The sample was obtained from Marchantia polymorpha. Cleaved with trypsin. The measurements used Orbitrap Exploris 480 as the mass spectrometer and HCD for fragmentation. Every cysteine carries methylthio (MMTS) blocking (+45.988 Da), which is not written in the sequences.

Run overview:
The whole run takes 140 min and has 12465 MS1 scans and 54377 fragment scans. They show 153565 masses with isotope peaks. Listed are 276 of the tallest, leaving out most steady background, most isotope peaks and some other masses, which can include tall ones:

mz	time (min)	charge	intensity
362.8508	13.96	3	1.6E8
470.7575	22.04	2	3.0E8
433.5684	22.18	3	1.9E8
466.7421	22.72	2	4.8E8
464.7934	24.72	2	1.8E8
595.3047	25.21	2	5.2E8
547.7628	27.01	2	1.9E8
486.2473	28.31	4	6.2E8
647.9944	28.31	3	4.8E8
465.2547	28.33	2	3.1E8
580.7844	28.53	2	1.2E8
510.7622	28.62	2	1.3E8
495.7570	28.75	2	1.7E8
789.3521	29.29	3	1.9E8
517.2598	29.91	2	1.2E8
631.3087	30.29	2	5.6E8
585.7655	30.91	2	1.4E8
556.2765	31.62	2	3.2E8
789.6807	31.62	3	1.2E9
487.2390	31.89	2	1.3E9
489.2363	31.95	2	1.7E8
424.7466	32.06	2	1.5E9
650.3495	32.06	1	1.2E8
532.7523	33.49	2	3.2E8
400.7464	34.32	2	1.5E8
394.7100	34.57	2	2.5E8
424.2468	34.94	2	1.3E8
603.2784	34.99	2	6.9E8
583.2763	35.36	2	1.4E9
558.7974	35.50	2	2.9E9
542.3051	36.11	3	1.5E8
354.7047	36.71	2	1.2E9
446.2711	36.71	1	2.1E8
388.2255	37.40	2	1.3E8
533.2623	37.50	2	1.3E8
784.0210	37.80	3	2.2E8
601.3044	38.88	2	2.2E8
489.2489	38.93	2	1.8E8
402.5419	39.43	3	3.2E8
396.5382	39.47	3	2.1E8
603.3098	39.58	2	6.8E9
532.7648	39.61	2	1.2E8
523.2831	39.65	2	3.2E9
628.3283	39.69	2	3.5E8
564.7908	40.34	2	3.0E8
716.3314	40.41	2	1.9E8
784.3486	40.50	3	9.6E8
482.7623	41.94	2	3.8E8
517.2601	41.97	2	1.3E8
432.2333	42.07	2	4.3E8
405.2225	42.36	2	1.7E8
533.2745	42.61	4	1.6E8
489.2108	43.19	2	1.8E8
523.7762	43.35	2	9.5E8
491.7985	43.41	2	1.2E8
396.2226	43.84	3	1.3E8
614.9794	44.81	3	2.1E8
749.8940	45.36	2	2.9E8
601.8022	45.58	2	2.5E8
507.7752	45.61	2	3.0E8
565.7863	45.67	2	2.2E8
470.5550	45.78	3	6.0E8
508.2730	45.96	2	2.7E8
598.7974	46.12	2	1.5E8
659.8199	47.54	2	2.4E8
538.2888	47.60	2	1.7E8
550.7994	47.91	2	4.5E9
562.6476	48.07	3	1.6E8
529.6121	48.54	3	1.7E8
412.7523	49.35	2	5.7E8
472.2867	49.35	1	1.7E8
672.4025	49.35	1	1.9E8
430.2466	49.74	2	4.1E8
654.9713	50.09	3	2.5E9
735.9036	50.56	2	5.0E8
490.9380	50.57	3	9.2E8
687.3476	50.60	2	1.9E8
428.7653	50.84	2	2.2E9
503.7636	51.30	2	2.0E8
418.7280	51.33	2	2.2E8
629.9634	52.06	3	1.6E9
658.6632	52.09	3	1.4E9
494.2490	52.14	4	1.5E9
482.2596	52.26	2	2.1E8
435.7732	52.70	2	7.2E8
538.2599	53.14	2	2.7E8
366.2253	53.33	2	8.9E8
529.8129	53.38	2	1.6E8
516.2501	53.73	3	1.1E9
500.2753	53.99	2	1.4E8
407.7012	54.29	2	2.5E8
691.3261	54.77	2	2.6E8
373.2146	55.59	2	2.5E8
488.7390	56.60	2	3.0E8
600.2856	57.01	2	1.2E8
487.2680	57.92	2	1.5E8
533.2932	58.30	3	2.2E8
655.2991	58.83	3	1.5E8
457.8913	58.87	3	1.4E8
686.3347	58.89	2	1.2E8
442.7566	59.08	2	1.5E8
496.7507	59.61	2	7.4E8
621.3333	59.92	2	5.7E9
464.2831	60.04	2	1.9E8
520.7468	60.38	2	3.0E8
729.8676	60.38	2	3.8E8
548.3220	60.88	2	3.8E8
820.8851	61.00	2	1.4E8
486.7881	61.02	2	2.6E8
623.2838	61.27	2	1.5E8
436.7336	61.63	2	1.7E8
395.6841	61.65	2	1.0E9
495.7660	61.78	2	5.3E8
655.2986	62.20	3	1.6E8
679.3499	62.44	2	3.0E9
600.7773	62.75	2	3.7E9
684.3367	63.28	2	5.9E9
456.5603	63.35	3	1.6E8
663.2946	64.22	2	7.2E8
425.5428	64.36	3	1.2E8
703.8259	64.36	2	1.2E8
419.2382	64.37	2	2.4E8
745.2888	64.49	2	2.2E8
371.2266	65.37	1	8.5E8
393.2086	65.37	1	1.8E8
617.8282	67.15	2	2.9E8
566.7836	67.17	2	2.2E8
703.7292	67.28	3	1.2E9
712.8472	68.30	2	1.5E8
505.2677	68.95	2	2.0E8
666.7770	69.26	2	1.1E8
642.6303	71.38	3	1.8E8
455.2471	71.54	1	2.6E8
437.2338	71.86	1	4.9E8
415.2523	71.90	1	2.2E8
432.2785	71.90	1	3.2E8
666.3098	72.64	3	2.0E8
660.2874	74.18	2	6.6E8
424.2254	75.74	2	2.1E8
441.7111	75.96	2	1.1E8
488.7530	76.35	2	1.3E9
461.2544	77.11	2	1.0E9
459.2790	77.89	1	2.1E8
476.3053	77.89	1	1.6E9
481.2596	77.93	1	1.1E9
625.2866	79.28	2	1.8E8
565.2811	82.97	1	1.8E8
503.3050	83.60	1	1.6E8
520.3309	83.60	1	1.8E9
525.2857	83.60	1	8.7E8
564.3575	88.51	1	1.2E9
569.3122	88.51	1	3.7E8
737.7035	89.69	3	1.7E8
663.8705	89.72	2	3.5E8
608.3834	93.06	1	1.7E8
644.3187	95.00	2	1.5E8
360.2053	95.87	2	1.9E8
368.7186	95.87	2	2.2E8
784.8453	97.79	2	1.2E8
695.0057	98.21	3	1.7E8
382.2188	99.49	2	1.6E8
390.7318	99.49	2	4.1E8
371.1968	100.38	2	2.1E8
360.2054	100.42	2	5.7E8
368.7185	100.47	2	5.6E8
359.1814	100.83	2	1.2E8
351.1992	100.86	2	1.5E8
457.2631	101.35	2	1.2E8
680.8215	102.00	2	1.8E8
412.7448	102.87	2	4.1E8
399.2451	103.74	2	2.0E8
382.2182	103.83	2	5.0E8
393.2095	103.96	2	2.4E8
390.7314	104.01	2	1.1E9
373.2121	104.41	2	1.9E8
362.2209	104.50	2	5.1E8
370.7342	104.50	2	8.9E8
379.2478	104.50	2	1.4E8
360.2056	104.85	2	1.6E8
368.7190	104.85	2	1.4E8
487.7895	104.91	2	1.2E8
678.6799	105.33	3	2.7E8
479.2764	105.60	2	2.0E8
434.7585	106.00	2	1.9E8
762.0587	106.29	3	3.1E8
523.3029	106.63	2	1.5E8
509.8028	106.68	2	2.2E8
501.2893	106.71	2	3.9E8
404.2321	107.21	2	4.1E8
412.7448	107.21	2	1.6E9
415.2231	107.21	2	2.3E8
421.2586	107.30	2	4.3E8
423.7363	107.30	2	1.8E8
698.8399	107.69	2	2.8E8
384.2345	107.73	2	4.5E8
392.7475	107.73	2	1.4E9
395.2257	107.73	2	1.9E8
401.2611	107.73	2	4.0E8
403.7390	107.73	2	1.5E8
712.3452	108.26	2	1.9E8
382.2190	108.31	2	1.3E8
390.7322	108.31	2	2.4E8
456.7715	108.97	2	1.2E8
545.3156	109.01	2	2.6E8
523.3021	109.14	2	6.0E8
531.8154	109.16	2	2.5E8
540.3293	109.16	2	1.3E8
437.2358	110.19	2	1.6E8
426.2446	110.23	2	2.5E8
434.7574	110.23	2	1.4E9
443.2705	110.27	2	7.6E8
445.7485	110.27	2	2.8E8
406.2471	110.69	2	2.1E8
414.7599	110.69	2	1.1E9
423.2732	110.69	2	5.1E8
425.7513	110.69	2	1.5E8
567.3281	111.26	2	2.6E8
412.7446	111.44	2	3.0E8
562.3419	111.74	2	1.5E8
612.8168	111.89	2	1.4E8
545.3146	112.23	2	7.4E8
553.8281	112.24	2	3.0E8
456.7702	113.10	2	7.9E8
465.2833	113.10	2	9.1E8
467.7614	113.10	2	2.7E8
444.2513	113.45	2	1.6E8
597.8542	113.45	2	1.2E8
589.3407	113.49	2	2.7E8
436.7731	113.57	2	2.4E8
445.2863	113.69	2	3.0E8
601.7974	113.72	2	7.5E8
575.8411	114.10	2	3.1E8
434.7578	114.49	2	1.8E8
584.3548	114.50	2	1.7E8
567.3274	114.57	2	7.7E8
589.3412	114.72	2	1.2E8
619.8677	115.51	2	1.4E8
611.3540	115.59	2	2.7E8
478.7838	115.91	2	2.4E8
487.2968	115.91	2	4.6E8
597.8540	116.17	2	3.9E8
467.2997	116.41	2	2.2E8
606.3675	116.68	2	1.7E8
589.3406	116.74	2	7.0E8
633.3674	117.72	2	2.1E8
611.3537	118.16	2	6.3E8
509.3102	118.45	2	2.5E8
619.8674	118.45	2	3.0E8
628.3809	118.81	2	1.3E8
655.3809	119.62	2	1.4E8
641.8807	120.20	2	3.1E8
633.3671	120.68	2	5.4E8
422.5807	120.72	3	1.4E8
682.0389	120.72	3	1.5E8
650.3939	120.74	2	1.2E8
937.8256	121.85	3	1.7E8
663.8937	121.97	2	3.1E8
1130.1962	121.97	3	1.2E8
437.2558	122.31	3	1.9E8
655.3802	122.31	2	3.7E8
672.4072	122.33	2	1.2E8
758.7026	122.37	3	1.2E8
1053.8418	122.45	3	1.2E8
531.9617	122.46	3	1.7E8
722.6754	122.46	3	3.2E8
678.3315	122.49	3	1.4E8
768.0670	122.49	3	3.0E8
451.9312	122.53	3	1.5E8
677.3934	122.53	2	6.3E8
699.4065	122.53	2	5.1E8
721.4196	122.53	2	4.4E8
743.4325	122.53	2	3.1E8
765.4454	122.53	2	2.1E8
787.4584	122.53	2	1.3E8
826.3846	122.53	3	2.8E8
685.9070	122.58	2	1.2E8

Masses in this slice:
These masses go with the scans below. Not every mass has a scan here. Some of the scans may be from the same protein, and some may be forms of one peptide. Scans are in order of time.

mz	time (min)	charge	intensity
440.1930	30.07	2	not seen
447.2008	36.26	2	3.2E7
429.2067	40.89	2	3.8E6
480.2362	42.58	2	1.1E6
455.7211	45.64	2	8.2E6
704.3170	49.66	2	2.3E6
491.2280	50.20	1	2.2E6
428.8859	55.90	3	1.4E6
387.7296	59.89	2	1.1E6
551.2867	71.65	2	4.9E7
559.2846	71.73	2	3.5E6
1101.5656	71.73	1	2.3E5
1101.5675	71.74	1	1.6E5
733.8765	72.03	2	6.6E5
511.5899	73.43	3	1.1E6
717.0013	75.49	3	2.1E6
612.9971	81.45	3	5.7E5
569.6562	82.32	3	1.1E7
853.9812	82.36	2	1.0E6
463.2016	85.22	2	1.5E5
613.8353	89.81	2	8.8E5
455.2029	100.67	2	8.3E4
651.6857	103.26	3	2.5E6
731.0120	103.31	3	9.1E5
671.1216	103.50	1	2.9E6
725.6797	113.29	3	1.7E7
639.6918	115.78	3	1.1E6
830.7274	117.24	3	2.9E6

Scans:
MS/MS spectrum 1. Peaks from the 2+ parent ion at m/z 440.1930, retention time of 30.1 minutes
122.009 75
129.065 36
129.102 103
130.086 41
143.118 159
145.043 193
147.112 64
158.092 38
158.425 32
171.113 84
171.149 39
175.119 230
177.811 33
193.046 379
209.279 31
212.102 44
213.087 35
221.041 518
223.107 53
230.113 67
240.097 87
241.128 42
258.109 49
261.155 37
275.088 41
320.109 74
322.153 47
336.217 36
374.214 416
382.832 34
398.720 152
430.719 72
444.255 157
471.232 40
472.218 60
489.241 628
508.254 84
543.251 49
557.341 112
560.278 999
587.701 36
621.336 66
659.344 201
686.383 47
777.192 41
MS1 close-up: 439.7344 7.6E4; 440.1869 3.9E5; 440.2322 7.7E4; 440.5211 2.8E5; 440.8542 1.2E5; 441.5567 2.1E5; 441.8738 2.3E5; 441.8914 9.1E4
Fragment ions: a1 122.009, internal GA 129.065, internal AV-CO 143.118, y1-NH3 158.092, internal AV 171.113, y1 175.119, a2 193.046, b2 221.041, b3 320.109, y4 374.214, y5-H2O 471.232, y5-NH3 472.218, y5 489.241, y6-NH3 543.251, y6 560.278, y7 659.344
Likeliest peptide: CAVADGAAR
Confidence: 99%
Source protein: Uncharacterized protein (AXG93_399s1250, A0A176WL04)

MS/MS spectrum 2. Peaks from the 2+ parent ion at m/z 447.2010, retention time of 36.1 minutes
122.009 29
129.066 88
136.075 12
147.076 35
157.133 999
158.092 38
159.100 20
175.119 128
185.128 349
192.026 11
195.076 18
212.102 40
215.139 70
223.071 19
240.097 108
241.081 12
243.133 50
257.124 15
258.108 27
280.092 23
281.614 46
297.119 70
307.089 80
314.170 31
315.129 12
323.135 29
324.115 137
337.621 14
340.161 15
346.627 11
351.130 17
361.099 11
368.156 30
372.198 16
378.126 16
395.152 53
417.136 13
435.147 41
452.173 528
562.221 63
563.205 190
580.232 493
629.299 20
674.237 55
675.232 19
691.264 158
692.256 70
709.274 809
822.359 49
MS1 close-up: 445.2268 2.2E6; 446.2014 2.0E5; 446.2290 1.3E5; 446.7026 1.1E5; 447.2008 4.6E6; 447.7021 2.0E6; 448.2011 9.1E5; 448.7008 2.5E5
Fragment ions: internal GA 129.066, a2 157.133, y1-NH3 158.092, y1 175.119, b2 185.128, internal LE-CO 215.139, internal EQ-H2O 240.097, internal LE 243.133, internal QGA 257.124, internal EQ 258.108, internal EQG-H2O 297.119, y2-NH3 307.089, b3 314.170, internal EQG 315.129, y2 324.115, y6-NH3^2 346.627, y3-NH3 378.126, y3 395.152, y4-NH3 435.147, y4 452.173, y5-NH3 563.205, y5 580.232, y6-H2O 691.264, y6 709.274, y7 822.359
Likeliest peptide: ALEQGACR
Confidence: 99%
Source protein: Uncharacterized protein (AXG93_399s1250, A0A176WL04)

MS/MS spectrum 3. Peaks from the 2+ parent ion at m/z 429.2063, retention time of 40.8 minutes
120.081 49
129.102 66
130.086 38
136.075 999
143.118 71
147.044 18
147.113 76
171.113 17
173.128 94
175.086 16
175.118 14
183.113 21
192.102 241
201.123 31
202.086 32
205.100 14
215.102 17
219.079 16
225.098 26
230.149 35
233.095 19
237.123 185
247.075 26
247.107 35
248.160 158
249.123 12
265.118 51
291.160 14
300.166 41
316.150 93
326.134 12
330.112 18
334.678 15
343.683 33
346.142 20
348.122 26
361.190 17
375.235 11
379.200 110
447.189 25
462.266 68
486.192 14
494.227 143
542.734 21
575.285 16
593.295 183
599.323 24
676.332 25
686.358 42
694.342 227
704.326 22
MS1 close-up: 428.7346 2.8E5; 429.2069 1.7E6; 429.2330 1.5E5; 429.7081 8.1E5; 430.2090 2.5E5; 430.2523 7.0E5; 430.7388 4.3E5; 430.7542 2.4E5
Fragment ions: y1-H2O 129.102, y1-NH3 130.086, imm. Y 136.075, y1 147.113, internal TV-CO 173.128, internal TV-H2O 183.113, internal TV 201.123, internal MT-CO 205.100, internal VD 215.102, internal DM-CO 219.079, y2-H2O 230.149, internal MT 233.095, a2 237.123, internal DM 247.075, b2-H2O 247.107, y2 248.160, b2 265.118, internal TVD 316.150, internal DMT-H2O 330.112, internal VDM 346.142, internal DMT 348.122, y3-H2O 361.190, y3 379.200, internal TVDM 447.189, y4 494.227, y5-H2O 575.285, y5 593.295, y6-H2O 676.332, y6 694.342
Likeliest peptide: YTVDMTK
Confidence: 99%
Source protein: Uncharacterized protein (AXG93_399s1250, A0A176WL04)

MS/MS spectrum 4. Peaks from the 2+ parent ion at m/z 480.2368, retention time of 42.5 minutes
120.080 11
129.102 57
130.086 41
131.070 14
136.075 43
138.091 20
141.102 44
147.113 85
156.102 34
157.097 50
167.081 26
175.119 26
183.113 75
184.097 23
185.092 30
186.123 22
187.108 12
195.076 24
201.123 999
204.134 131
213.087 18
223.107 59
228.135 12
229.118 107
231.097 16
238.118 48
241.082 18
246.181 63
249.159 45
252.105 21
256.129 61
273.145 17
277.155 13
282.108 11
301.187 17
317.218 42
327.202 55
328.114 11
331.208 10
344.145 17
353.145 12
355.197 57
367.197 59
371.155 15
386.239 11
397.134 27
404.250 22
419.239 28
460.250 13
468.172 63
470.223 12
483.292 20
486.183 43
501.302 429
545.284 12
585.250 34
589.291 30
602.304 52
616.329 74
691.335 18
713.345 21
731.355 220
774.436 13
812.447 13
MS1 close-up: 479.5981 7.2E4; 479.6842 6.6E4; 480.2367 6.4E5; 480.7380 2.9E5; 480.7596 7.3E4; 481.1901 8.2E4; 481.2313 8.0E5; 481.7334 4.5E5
Fragment ions: y1-H2O 129.102, y1-NH3 130.086, y1 147.113, internal PS-CO 157.097, internal PS-H2O 167.081, internal PS 185.092, a2 201.123, internal DP 213.087, b2 229.118, internal PSA-H2O 238.118, y2 246.181, internal PSA 256.129, y3 317.218, internal DDP 328.114, b3 344.145, internal PSAV 355.197, internal DPSA 371.155, y4-H2O 386.239, y4 404.250, y5-H2O 483.292, y5 501.302, y6 616.329, y7-H2O 713.345, y7 731.355
Likeliest peptide: DLDDPSAVK
Confidence: 99%
Source protein: Uncharacterized protein (AXG93_399s1250, A0A176WL04)

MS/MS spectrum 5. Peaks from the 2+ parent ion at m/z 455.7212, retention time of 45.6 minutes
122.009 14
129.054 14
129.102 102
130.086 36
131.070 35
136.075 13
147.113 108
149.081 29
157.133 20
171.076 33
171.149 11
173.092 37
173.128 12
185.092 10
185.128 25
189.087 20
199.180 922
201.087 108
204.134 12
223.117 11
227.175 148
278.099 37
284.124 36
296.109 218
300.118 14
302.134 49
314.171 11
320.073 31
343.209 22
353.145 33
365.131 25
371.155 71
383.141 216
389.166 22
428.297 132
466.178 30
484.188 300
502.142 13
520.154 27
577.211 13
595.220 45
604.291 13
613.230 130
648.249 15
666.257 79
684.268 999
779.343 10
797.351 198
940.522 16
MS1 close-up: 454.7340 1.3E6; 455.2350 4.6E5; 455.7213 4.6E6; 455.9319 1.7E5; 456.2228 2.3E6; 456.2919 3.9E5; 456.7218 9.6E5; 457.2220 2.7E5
Fragment ions: y1-H2O 129.102, y1-NH3 130.086, y1 147.113, internal IA-CO 157.133, internal TS-H2O 171.076, internal AE-CO 173.092, internal IA 185.128, internal TS 189.087, a2 199.180, internal AE 201.087, b2 227.175, y2-H2O 278.099, internal AET-H2O 284.124, y2 296.109, internal AET 302.134, internal IAE 314.171, y3-H2O 365.131, y3 383.141, internal AETS 389.166, y4-H2O 466.178, y4 484.188, y5-H2O 595.220, y5 613.230, y6-H2O 666.257, y6 684.268, y7-H2O 779.343, y7 797.351
Likeliest peptide: LIAETSCK
Confidence: 99%
Source protein: Uncharacterized protein (AXG93_399s1250, A0A176WL04)

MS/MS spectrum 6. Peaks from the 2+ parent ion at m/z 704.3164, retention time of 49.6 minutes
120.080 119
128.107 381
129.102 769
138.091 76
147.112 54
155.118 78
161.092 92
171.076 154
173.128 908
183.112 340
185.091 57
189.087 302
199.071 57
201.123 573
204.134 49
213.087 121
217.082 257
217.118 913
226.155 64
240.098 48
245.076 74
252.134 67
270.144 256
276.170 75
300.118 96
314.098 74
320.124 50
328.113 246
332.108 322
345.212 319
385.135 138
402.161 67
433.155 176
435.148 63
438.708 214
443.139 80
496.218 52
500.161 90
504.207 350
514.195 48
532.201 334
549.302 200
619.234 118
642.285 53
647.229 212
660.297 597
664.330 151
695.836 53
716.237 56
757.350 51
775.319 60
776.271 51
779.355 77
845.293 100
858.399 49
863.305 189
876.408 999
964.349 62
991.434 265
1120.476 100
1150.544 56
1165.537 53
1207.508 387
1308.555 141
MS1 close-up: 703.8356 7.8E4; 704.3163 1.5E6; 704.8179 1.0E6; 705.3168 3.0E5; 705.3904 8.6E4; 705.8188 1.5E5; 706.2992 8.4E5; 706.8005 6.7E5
Fragment ions: imm. F 120.080, internal TS-CO 161.092, internal TS-H2O 171.076, a2 173.128, b2-H2O 183.112, internal DP-CO 185.091, internal TS 189.087, internal SE-H2O 199.071, b2 201.123, internal DP 213.087, internal SE 217.082, y2 217.118, internal KP 226.155, internal ED 245.076, b3-H2O 270.144, internal FK 276.170, internal SED-H2O 314.098, internal DGF 320.124, internal DPD 328.113, internal SED 332.108, y3 345.212, internal PDDG 385.135, internal TSED 433.155, internal DDGF 435.148, y8^2 438.708, internal DPDD 443.139, y9^2 496.218, internal PDDGF 532.201, y5 549.302, internal PDDGFK 660.297, y6 664.330, y7 779.355, y8-H2O 858.399, y8 876.408, y9 991.434, y10 1120.476, y11 1207.508, y12 1308.555
Likeliest peptide: VTSEDPDDGFKPT
Confidence: 99%
Source protein: Uncharacterized protein (AXG93_399s1250, A0A176WL04)

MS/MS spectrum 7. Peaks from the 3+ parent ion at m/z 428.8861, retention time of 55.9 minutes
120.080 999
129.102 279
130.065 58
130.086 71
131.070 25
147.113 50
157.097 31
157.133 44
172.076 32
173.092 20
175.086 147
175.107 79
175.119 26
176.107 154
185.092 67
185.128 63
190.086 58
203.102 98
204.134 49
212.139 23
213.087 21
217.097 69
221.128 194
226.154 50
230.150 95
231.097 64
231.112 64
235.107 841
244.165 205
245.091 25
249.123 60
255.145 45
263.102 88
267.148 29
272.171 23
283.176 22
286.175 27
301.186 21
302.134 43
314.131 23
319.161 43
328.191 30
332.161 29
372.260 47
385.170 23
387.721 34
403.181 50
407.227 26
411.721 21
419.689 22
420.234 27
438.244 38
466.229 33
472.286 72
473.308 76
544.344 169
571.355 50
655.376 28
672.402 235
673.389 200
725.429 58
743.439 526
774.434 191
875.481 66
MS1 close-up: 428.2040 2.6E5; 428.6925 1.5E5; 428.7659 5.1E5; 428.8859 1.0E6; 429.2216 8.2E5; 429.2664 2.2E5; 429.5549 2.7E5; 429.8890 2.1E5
Fragment ions: imm. F 120.080, y1-H2O 129.102, y1-NH3 130.086, y1 147.113, internal AT 173.092, internal TT-CO 175.107, internal TT-H2O 185.092, internal TT 203.102, internal TK-H2O 212.139, internal TE-H2O 213.087, internal FT-CO 221.128, y2-H2O 226.154, internal TK 230.150, internal TE 231.097, internal FT-H2O 231.112, a2 235.107, y2 244.165, b2-H2O 245.091, internal FT 249.123, b2 263.102, internal ATK-H2O 283.176, internal ATK 301.186, internal TEA 302.134, y6-H2O^2 328.191, y3 372.260, y7^2 387.721, internal TTEA 403.181, y8^2 438.244, y4 473.308, y5 544.344, y6-H2O 655.376, y6 673.389, y7 774.434, y8 875.481
Likeliest peptide: DFFTTEATKPK
Confidence: 99%
Source protein: Uncharacterized protein (AXG93_399s1250, A0A176WL04)

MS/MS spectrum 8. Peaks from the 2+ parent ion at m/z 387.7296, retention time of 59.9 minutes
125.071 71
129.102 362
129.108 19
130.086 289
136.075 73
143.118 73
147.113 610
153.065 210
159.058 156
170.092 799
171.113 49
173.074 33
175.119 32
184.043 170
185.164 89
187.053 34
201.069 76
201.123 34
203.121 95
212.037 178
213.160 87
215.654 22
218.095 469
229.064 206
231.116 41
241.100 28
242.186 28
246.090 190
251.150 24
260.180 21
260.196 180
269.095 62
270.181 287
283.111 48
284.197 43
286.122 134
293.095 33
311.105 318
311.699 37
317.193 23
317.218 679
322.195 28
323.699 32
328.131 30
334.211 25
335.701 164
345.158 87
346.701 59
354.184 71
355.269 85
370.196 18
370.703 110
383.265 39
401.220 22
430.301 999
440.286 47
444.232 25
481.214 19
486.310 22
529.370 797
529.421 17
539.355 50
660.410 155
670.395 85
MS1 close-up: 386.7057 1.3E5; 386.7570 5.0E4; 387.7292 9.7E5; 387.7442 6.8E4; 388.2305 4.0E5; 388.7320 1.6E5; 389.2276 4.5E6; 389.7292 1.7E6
Fragment ions: y1-H2O 129.102, y1-NH3 130.086, internal LG-CO 143.118, y1 147.113, internal LG 171.113, internal VL-CO 185.164, internal MV-CO 203.121, internal VL 213.160, y4^2 215.654, a2 218.095, b2-NH3 229.064, internal MV 231.116, y2-H2O 242.186, b2 246.090, y2 260.196, internal VLG 270.181, internal LGL 284.197, y3 317.218, y6-NH3^2 322.195, b3-NH3 328.131, b3 345.158, internal VLGL 383.265, internal MVLG 401.220, y4 430.301, y5 529.370, y6 660.410
Likeliest peptide: NMVLGLK
Confidence: 99%
Source protein: Uncharacterized protein (AXG93_399s1250, A0A176WL04)

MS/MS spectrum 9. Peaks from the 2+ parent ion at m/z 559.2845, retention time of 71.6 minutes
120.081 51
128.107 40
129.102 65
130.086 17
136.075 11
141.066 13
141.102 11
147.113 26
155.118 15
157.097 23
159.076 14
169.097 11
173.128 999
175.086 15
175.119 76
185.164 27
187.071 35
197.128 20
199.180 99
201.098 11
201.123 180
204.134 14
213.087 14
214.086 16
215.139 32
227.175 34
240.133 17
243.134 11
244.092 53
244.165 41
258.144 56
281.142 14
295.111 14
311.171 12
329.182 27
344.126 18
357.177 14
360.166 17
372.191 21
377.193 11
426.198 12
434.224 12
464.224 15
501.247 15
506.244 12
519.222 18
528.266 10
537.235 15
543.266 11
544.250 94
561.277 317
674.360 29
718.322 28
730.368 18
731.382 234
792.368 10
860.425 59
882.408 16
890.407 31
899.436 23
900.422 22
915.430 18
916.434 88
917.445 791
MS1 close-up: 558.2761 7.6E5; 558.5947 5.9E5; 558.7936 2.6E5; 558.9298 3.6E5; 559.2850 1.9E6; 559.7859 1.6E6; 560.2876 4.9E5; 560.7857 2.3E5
Fragment ions: internal VG-CO 129.102, internal VG 157.097, internal GE-CO 159.076, a2 173.128, y1 175.119, internal GE 187.071, b2 201.123, b3-H2O 240.133, internal GEG 244.092, b3 258.144, internal GEGL 357.177, y2-NH3 360.166, y2 377.193, b5-H2O 426.198, y3 464.224, y4-H2O 543.266, y4-NH3 544.250, y4 561.277, y5 674.360, y6 731.382, y7 860.425, y8-H2O 899.436, y8-NH3 900.422, y8 917.445
Likeliest peptide: TVGEGLPSW(+15.99)R
Confidence: 90%
Source protein: Uncharacterized protein (AXG93_399s1250, A0A176WL04)

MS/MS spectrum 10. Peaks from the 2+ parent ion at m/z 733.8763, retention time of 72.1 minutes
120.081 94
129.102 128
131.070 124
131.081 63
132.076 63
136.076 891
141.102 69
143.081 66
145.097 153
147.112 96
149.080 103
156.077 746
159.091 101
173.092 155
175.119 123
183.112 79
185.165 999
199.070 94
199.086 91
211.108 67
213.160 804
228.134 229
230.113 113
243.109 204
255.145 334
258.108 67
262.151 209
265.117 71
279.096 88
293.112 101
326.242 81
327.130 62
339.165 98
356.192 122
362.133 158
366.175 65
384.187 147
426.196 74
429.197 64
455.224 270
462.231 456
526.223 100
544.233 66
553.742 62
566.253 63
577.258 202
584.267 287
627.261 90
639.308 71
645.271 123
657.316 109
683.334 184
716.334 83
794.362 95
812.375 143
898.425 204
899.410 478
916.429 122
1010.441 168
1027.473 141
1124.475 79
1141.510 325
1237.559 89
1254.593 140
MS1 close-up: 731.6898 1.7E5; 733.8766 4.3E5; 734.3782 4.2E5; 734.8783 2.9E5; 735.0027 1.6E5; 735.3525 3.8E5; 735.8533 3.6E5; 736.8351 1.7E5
Fragment ions: y1 156.077, a2 185.165, b2 213.160, internal LN 228.134, internal NQ 243.109, y2 255.145, b3 326.242, internal LNQ 356.192, y3-H2O 366.175, y3 384.187, internal EVEA 429.197, y4 455.224, y5-H2O 566.253, y5 584.267, y6 683.334, y7-H2O 794.362, y7 812.375, y8 899.410, y9-NH3 1010.441, y9 1027.473, y10-NH3 1124.475, y10 1141.510, y11-NH3 1237.559, y11 1254.593
Likeliest peptide: LVLNQSEVEAEVH
Confidence: 99%
Source protein: Uncharacterized protein (AXG93_399s1250, A0A176WL04)

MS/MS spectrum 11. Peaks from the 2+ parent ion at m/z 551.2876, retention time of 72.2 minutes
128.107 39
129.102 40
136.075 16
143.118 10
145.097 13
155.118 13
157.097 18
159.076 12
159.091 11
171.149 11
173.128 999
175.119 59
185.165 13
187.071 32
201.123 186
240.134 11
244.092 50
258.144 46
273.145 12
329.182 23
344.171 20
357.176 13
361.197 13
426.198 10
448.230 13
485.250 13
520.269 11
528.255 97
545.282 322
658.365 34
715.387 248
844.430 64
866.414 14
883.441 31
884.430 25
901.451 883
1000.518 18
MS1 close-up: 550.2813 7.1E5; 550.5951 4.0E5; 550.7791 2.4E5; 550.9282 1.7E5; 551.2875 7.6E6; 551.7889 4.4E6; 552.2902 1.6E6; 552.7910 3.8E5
Compared with scan 9, this peptide measures about 15.99 Da lighter. Recurring here: scan 9's b2, b3 and y1. Shifted by that mass: scan 9's y2 to 361.197, y3 to 448.230, y4 to 545.282, y5 to 658.365, y6 to 715.387.
Fragment ions: internal VG-CO 129.102, internal VG 157.097, internal GE-CO 159.076, imm. W 159.091, a2 173.128, y1 175.119, internal GE 187.071, b2 201.123, b3-H2O 240.134, internal GEG 244.092, b3 258.144, y2-NH3 344.171, internal GEGL 357.176, y2 361.197, b5-H2O 426.198, y3 448.230, y4-NH3 528.255, y4 545.282, y5 658.365, y6 715.387, y7 844.430, y8-H2O 883.441, y8-NH3 884.430, y8 901.451, y9 1000.518
Likeliest peptide: TVGEGLPSWR
Confidence: 99%
Source protein: Uncharacterized protein (AXG93_399s1250, A0A176WL04)

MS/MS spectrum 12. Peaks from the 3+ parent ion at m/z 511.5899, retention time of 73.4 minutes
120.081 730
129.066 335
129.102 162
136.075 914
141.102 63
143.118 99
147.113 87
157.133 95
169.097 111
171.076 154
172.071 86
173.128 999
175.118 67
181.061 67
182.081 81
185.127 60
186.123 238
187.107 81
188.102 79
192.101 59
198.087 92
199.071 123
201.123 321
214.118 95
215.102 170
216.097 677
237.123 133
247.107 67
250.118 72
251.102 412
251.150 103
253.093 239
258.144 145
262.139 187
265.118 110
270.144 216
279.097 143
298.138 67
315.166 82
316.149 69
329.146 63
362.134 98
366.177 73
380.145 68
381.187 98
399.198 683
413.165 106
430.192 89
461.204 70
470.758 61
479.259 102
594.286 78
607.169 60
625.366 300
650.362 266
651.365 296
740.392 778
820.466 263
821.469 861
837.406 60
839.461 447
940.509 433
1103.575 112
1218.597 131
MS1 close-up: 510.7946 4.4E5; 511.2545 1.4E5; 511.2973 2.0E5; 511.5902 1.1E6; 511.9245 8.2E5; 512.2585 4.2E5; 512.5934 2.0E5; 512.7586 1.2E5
Fragment ions: y1-H2O 129.102, imm. Y 136.075, y1 147.113, internal TV-CO 173.128, internal NV-CO 186.123, internal VD-CO 187.107, a2 188.102, b2-H2O 198.087, b2-NH3 199.071, internal TV 201.123, internal NV 214.118, internal VD 215.102, b2 216.097, internal YT-CO 237.123, internal YT-H2O 247.107, internal DY-CO 251.102, internal LH 251.150, internal HD 253.093, y2 262.139, internal YT 265.118, internal DY 279.097, b3-NH3 298.138, b3 315.166, internal TVD 316.149, internal NVD 329.146, internal DYT-H2O 362.134, internal LHD 366.177, internal DYT 380.145, y3-H2O 381.187, y3 399.198, b4-NH3 413.165, b4 430.192, y8^2 470.758, internal DLLH 479.259, y5 625.366, y6 740.392, y7 839.461, y8 940.509, y9 1103.575, y10 1218.597
Likeliest peptide: TNVDYTVDLLHDK
Confidence: 99%
Source protein: Uncharacterized protein (AXG93_399s1250, A0A176WL04)

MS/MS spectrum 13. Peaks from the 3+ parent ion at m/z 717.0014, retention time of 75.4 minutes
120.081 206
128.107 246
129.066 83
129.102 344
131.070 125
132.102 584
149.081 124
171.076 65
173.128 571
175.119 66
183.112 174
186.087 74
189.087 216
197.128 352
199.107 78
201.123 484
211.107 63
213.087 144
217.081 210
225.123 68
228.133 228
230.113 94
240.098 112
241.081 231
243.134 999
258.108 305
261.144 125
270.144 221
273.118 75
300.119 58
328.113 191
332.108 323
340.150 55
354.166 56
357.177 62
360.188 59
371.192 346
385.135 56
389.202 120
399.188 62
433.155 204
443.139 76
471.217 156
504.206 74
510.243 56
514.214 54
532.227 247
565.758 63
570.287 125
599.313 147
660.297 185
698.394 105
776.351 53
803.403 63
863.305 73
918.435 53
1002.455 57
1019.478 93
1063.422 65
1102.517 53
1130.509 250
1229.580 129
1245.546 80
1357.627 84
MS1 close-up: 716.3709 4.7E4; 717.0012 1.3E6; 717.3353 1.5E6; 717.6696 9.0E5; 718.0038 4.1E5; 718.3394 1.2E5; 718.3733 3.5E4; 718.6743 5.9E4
Fragment ions: imm. F 120.081, y1 132.102, internal TS-H2O 171.076, a2 173.128, b2-H2O 183.112, internal GQ 186.087, internal TS 189.087, internal PT 199.107, b2 201.123, internal DP 213.087, internal SE 217.081, internal QV 228.133, internal QE-CO 230.113, internal QE-H2O 240.098, y2-H2O 243.134, internal QE 258.108, y2 261.144, b3-H2O 270.144, internal SGQ 273.118, internal DPD 328.113, internal SED 332.108, internal VQE 357.177, y3-H2O 371.192, internal PDDG 385.135, y3 389.202, b4-H2O 399.188, internal TSED 433.155, internal DPDD 443.139, internal PTSGQ 471.217, b5-H2O 514.214, b5 532.227, internal PTSGQV 570.287, internal PDDGFK 660.297, b10 1063.422
Likeliest peptide: VTSEDPDDGFKPTSGQVQEL
Confidence: 90%
Source protein: Uncharacterized protein (AXG93_399s1250, A0A176WL04)

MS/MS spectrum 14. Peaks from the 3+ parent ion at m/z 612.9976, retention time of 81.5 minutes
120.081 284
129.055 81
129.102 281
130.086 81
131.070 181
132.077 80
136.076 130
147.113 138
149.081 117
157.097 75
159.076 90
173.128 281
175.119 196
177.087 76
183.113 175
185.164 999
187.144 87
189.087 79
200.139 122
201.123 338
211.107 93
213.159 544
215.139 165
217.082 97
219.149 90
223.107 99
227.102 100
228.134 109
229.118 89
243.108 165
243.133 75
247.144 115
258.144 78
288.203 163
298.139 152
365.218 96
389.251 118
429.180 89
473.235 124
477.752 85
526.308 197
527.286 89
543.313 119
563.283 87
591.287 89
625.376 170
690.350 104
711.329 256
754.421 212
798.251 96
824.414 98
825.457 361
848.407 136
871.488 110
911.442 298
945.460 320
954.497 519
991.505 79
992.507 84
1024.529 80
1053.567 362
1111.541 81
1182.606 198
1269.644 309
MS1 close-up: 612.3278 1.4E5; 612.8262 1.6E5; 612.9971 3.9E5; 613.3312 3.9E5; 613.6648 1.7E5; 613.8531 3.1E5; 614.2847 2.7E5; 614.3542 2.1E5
Relative to scan 10, the neutral mass is about 370.23 Da heavier. Recurring here: scan 10's b2. Shifted by that mass: that scan's y1 to 526.308 (y4 here), y2 to 625.376 (y5 here), y3 to 754.421 (y6 here), y4 to 825.457 (y7 here), y5 to 954.497 (y8 here).
Fragment ions: y1 175.119, a2 185.164, internal TL-CO 187.144, internal SE-CO 189.087, internal LN-CO 200.139, internal EV-CO 201.123, internal EV-H2O 211.107, b2 213.159, internal TL 215.139, internal SE 217.082, internal LN 228.134, internal EV 229.118, internal NQ 243.108, y2 288.203, y3 389.251, y8^2 477.752, y4 526.308, y9^2 527.286, y5 625.376, y12-H2O^2 690.350, y6 754.421, y7 825.457, y8 954.497, y9 1053.567, y10 1182.606, y11 1269.644
Likeliest peptide: LVLNQSEVEAEVHTLR
Confidence: 99%
Source protein: Uncharacterized protein (AXG93_399s1250, A0A176WL04)

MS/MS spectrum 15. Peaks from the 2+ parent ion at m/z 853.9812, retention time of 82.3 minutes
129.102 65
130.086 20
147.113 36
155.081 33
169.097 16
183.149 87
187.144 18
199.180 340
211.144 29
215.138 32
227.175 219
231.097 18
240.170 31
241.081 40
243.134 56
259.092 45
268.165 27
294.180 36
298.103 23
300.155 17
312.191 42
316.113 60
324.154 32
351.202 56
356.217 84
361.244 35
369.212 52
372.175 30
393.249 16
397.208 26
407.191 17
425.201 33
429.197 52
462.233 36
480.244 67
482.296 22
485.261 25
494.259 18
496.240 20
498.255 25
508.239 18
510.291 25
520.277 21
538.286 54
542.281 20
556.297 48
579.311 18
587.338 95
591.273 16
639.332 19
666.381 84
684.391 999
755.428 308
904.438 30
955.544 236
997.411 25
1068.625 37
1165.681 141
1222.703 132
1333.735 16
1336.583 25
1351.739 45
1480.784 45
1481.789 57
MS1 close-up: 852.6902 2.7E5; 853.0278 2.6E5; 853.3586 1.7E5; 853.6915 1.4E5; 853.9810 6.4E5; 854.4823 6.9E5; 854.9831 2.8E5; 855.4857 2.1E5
Fragment ions: y1-H2O 129.102, y1-NH3 130.086, y1 147.113, internal GP 155.081, internal AP 169.097, internal PI-CO 183.149, internal IT-CO 187.144, a2 199.180, internal PI 211.144, internal IT 215.138, b2 227.175, internal ET 231.097, internal EE-H2O 241.081, internal IE 243.134, internal EE 259.092, internal GPI 268.165, internal PIT-H2O 294.180, internal EEG-H2O 298.103, internal PIT 312.191, internal EEG 316.113, internal PPE 324.154, b3 356.217, y3 361.244, internal GPIT 369.212, internal IEE 372.175, internal EGPI 397.208, internal PPET 425.201, internal IEEG 429.197, internal PITVA 482.296, b4 485.261, internal PPETI 538.286, b5 542.281, y5 587.338, b6 639.332, y6-H2O 666.381, y6 684.391, y7 755.428, y9 955.544, y10 1068.625, y11 1165.681, y12 1222.703, y13-H2O 1333.735, y13 1351.739, y14 1480.784, y14 M+1 1481.789
Likeliest peptide: IIEEGPITVAPPETIK
Confidence: 99%
Source protein: Uncharacterized protein (AXG93_399s1250, A0A176WL04)

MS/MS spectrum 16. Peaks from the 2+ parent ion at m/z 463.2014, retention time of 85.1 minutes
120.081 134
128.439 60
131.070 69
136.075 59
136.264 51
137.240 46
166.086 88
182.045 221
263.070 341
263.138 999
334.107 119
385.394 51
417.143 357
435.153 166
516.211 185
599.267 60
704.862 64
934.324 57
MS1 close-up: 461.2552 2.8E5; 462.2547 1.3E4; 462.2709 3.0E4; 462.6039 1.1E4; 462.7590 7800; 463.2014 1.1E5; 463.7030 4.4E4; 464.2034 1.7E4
Fragment ions: imm. F 120.081, y1 166.086, b2 263.070, y2 263.138, b3 334.107, b4-H2O 417.143, b4 435.153, b5-H2O 516.211, b6-CH4SO 599.267
Likeliest peptide: DM(+15.99)ATVEPF
Confidence: 99%
Source protein: Uncharacterized protein (AXG93_399s1250, A0A176WL04)

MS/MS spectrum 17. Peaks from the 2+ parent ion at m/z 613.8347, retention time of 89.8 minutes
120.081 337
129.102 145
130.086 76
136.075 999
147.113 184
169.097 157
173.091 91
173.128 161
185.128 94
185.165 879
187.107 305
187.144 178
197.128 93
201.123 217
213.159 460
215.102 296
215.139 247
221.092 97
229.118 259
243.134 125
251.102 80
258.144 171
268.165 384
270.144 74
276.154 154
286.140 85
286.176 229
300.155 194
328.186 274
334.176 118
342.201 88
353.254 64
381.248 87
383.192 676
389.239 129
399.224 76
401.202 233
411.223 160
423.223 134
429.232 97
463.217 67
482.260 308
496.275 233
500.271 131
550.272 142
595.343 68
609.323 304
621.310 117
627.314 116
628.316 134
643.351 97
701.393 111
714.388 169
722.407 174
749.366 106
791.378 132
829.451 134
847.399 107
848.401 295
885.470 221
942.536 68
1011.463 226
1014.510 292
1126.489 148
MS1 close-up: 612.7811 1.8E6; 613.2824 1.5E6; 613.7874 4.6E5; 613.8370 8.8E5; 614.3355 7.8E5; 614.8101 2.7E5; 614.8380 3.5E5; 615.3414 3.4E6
Fragment ions: y1-H2O 129.102, y1-NH3 130.086, imm. Y 136.075, y1 147.113, a2 185.165, b2 213.159, y2-H2O 258.144, y2 276.154, internal YIG 334.176, b3 342.201, y3 389.239, internal EYIG 463.217, y5 609.323, y6 722.407, y7 885.470, y8 1014.510
Likeliest peptide: VLEYIGYLEK
Confidence: 99%
Source protein: Uncharacterized protein (AXG93_399s1250, A0A176WL04)

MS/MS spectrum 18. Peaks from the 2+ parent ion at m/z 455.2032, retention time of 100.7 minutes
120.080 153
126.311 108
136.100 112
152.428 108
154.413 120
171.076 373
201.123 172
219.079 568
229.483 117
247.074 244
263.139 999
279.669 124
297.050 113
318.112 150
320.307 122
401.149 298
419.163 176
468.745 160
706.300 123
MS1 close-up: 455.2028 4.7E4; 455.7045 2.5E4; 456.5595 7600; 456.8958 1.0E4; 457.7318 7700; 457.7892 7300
Relative to scan 16, the neutral mass is about 16.00 Da lighter. Shared peaks include that scan's y2. Shifted by that mass: that scan's b2 to 247.074, b3 to 318.112, b4 to 419.163.
Fragment ions: imm. F 120.080, internal TV 201.123, a2 219.079, b2 247.074, y2 263.139, b3 318.112, b4-H2O 401.149, b4 419.163
Likeliest peptide: DMATVEPF
Confidence: 98%
Source protein: Uncharacterized protein (AXG93_399s1250, A0A176WL04)

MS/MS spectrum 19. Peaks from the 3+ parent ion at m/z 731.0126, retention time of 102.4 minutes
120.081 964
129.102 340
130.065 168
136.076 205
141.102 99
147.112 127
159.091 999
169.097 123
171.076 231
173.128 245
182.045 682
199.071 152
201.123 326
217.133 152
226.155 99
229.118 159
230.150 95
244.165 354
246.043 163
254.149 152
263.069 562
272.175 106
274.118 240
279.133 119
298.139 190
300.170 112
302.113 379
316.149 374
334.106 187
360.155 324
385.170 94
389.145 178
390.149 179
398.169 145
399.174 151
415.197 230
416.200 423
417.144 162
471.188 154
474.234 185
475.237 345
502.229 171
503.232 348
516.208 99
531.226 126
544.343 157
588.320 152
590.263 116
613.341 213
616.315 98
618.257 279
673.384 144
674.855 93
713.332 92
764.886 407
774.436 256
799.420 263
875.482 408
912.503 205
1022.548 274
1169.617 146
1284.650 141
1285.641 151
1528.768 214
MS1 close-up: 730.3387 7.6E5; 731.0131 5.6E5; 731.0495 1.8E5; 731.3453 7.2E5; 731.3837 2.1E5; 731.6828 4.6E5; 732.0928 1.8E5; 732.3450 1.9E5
Compared with scan 16, the neutral mass is about 1265.63 Da heavier. Recurring here: that scan's b2 and b3. Moved by the same mass: scan 16's y2 to 1528.768 (y13 here).
Fragment ions: imm. F 120.081, y1-H2O 129.102, y1 147.112, b2-CH4SO 199.071, y2-H2O 226.155, y2 244.165, b2 263.069, b3 334.106, internal PFD 360.155, b4-H2O 417.144, b5-H2O 516.208, y5 544.343, y6 673.384, y13^2 764.886, y7 774.436, y8 875.482, y9 1022.548, y10 1169.617, y11 1284.650, y13 1528.768
Likeliest peptide: DM(+15.99)ATVEPFDFFTTEATKPK
Confidence: 99%
Source protein: Uncharacterized protein (AXG93_399s1250, A0A176WL04)

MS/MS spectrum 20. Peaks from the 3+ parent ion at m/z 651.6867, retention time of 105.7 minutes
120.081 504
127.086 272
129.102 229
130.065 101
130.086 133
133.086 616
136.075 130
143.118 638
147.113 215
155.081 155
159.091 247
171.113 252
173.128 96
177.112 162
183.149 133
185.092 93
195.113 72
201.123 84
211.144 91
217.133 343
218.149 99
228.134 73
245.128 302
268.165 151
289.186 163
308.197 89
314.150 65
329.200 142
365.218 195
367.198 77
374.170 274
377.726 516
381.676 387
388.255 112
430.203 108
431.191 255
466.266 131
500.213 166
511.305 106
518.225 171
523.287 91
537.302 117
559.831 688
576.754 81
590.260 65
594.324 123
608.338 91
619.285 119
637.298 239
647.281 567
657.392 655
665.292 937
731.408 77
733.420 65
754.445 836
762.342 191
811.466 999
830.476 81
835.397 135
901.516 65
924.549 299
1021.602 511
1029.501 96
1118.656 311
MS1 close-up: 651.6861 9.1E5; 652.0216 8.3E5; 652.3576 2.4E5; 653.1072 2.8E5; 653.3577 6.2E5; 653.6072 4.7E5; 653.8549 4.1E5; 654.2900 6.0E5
Fragment ions: imm. F 120.081, internal GP-CO 127.086, y1-H2O 129.102, y1-NH3 130.086, a2 143.118, y1 147.113, internal GP 155.081, b2 171.113, internal PL-CO 183.149, internal PP 195.113, y2-NH3 201.123, internal PL 211.144, internal PF-CO 217.133, y2 218.149, internal PF 245.128, b3 268.165, y3 289.186, internal PPL 308.197, y7^2 329.200, internal PPLG 365.218, internal PPTA 367.198, internal PFE 374.170, y8^2 377.726, y4 388.255, internal PFEG 431.191, internal PPTAV 466.266, y11^2 511.305, internal PFEGS 518.225, internal PPTAVA 537.302, y12^2 559.831, y7 657.392, internal PFEGSF 665.292, y8 754.445, y9 811.466, b8 835.397, y10 924.549, y11 1021.602, b10 1029.501, y12 1118.656
Likeliest peptide: AVPFEGSFPPLGPPTAVAAK
Confidence: 99%
Source protein: Uncharacterized protein (AXG93_399s1250, A0A176WL04)

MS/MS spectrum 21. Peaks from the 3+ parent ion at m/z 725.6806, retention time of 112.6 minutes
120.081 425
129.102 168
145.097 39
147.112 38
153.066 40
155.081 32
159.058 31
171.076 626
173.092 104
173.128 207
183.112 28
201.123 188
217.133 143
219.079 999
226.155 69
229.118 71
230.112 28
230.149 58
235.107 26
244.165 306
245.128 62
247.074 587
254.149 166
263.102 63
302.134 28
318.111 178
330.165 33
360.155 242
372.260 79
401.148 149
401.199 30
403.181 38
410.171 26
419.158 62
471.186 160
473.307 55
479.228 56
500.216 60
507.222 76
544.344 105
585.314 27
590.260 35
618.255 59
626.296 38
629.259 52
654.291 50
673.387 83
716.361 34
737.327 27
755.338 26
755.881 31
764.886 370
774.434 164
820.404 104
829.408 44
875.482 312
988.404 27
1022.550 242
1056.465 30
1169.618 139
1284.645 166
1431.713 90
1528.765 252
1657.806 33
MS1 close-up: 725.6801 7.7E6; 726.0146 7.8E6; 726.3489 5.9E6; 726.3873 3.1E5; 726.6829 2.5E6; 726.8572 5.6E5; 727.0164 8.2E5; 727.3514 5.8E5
Against scan 19, this peptide measures about 16.00 Da lighter. The peaks in common include scan 19's y6, y7, y8, y9, y10, y11, y13 and y13^2. Moved by the same mass: that scan's b2 to 247.074, b3 to 318.111.
Fragment ions: imm. F 120.081, y1-H2O 129.102, internal AT-CO 145.097, y1 147.112, internal AT-H2O 155.081, internal AT 173.092, internal TV-CO 173.128, internal TV-H2O 183.112, internal TV 201.123, internal PF-CO 217.133, a2 219.079, y2-H2O 226.155, internal VE 229.118, internal TK 230.149, internal FD-CO 235.107, y2 244.165, internal PF 245.128, b2 247.074, internal FD 263.102, internal TEA 302.134, b3 318.111, internal TVE 330.165, internal PFD 360.155, y3 372.260, b4-H2O 401.148, internal ATVE 401.199, internal TTEA 403.181, internal FDF 410.171, b4 419.158, y4 473.307, b5-H2O 500.216, internal PFDF 507.222, y5 544.344, y10^2 585.314, b6-H2O 629.259, internal PFDFF 654.291, y6 673.387, y12^2 716.361, internal PFDFFT 755.338, y13-H2O^2 755.881, y13^2 764.886, y7 774.434, y14-H2O^2 820.404, y14^2 829.408, y8 875.482, b9-H2O 988.404, y9 1022.550, y10 1169.618, y11 1284.645, y12 1431.713, y13 1528.765, y14 1657.806
Likeliest peptide: DMATVEPFDFFTTEATKPK
Confidence: 99%
Source protein: Uncharacterized protein (AXG93_399s1250, A0A176WL04)

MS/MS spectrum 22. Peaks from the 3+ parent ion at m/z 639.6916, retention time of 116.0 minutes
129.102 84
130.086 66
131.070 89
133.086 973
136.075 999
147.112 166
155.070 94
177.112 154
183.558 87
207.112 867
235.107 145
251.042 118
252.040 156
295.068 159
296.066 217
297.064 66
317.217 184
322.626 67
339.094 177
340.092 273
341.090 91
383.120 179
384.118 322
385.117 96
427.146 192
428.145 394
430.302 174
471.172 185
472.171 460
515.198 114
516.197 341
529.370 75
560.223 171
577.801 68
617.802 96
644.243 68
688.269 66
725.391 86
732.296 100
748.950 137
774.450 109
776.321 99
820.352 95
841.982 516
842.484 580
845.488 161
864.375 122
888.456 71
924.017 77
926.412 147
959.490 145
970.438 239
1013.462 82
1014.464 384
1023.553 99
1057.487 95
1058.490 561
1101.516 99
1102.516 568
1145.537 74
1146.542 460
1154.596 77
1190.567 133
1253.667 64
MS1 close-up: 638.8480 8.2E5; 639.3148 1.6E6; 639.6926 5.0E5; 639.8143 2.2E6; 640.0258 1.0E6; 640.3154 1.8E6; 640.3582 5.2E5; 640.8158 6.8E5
Against scan 8, the neutral mass is about 1142.61 Da heavier. The peaks in common include scan 8's y1, y3, y4 and y5.
Fragment ions: y1-H2O 129.102, y1-NH3 130.086, imm. Y 136.075, y1 147.112, a2 207.112, b2 235.107, y3 317.217, y4 430.302, y5 529.370, y14^2 748.950, y7 774.450, y16^2 841.982, y16^2 M+1 842.484, y8 845.488, b8 888.456, b9 959.490
Likeliest peptide: AYGETRPIAIANMVLGLK
Confidence: 99%
Source protein: Uncharacterized protein (AXG93_399s1250, A0A176WL04)

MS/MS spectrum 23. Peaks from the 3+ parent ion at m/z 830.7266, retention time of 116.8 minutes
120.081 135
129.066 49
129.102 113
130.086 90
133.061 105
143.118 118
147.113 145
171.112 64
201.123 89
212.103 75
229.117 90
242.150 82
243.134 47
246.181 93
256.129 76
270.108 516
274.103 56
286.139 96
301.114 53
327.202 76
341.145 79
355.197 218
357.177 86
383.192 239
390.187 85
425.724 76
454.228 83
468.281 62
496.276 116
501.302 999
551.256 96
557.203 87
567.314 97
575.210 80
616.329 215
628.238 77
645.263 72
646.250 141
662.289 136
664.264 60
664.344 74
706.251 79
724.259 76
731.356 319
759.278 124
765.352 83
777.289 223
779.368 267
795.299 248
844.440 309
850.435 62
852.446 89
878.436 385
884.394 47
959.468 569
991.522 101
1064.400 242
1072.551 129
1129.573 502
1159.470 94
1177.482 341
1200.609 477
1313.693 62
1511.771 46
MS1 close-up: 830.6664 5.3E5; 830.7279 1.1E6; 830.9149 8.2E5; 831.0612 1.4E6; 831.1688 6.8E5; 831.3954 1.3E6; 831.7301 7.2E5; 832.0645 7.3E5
Against scan 4, this peptide measures about 1530.70 Da heavier. The peaks in common include scan 4's y1, y2, y5, y6 and y7.
Fragment ions: internal AG 129.066, y1-H2O 129.102, y1-NH3 130.086, internal GL-CO 143.118, y1 147.113, internal GL 171.112, internal DL-CO 201.123, internal DL 229.117, y5-H2O^2 242.150, y2 246.181, internal PSA 256.129, internal PGD 270.108, internal SEG 274.103, internal GDL 286.139, internal APGD 341.145, internal PSAV 355.197, y7-H2O^2 357.177, internal PGDL 383.192, internal PGDLI 496.276, y5 501.302, internal PGDLIA 567.314, b6-H2O 575.210, y6 616.329, b7-H2O 706.251, b7 724.259, y7 731.356, b8-H2O 777.289, b8 795.299, y8 844.440, y9 959.468, b11 1064.400, y10 1072.551, y11 1129.573, b12-H2O 1159.470, b12 1177.482, y12 1200.609, y13 1313.693
Likeliest peptide: MSEGSTMAPGDLIAGLDLDDPSAVK
Confidence: 99%
Source protein: Uncharacterized protein (AXG93_399s1250, A0A176WL04)

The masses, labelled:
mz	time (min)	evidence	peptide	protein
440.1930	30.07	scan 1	CAVADGAAR	Uncharacterized protein (A0A176WL04)
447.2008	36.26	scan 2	ALEQGACR	Uncharacterized protein (A0A176WL04)
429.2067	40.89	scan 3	YTVDMTK	Uncharacterized protein (A0A176WL04)
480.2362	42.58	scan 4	DLDDPSAVK	Uncharacterized protein (A0A176WL04)
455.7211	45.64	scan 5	LIAETSCK	Uncharacterized protein (A0A176WL04)
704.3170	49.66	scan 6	VTSEDPDDGFKPT	Uncharacterized protein (A0A176WL04)
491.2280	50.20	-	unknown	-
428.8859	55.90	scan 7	DFFTTEATKPK	Uncharacterized protein (A0A176WL04)
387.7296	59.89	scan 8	NMVLGLK	Uncharacterized protein (A0A176WL04)
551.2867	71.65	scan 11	TVGEGLPSWR	Uncharacterized protein (A0A176WL04)
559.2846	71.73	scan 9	TVGEGLPSW(+15.99)R	Uncharacterized protein (A0A176WL04)
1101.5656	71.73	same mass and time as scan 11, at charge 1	TVGEGLPSWR	Uncharacterized protein (A0A176WL04)
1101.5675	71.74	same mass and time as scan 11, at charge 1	TVGEGLPSWR	Uncharacterized protein (A0A176WL04)
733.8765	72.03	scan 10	LVLNQSEVEAEVH	Uncharacterized protein (A0A176WL04)
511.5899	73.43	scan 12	TNVDYTVDLLHDK	Uncharacterized protein (A0A176WL04)
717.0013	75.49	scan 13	VTSEDPDDGFKPTSGQVQEL	Uncharacterized protein (A0A176WL04)
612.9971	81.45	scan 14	LVLNQSEVEAEVHTLR	Uncharacterized protein (A0A176WL04)
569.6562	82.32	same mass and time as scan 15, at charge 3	IIEEGPITVAPPETIK	Uncharacterized protein (A0A176WL04)
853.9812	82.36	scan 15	IIEEGPITVAPPETIK	Uncharacterized protein (A0A176WL04)
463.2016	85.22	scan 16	DM(+15.99)ATVEPF	Uncharacterized protein (A0A176WL04)
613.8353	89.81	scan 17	VLEYIGYLEK	Uncharacterized protein (A0A176WL04)
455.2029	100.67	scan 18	DMATVEPF	Uncharacterized protein (A0A176WL04)
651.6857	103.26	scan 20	AVPFEGSFPPLGPPTAVAAK	Uncharacterized protein (A0A176WL04)
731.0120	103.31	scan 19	DM(+15.99)ATVEPFDFFTTEATKPK	Uncharacterized protein (A0A176WL04)
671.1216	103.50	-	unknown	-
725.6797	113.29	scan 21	DMATVEPFDFFTTEATKPK	Uncharacterized protein (A0A176WL04)
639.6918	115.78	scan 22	AYGETRPIAIANMVLGLK	Uncharacterized protein (A0A176WL04)
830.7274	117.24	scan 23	MSEGSTMAPGDLIAGLDLDDPSAVK	Uncharacterized protein (A0A176WL04)

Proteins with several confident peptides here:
- Scans 1, 2, 3, 4, 5, 6, 7, 8, 9, 10, 11, 12, 13, 14, 15, 16, 17, 18, 19, 20, 21, 22 and 23: 20 peptides of Uncharacterized protein (AXG93_399s1250, A0A176WL04). These scans cover residues 299-322, 396-424, 432-451, 484-501, 511-523, 570-579, 603-609, 617-632, 676-683, 725-749, 751-770 and 775-783 of its 2243 residues.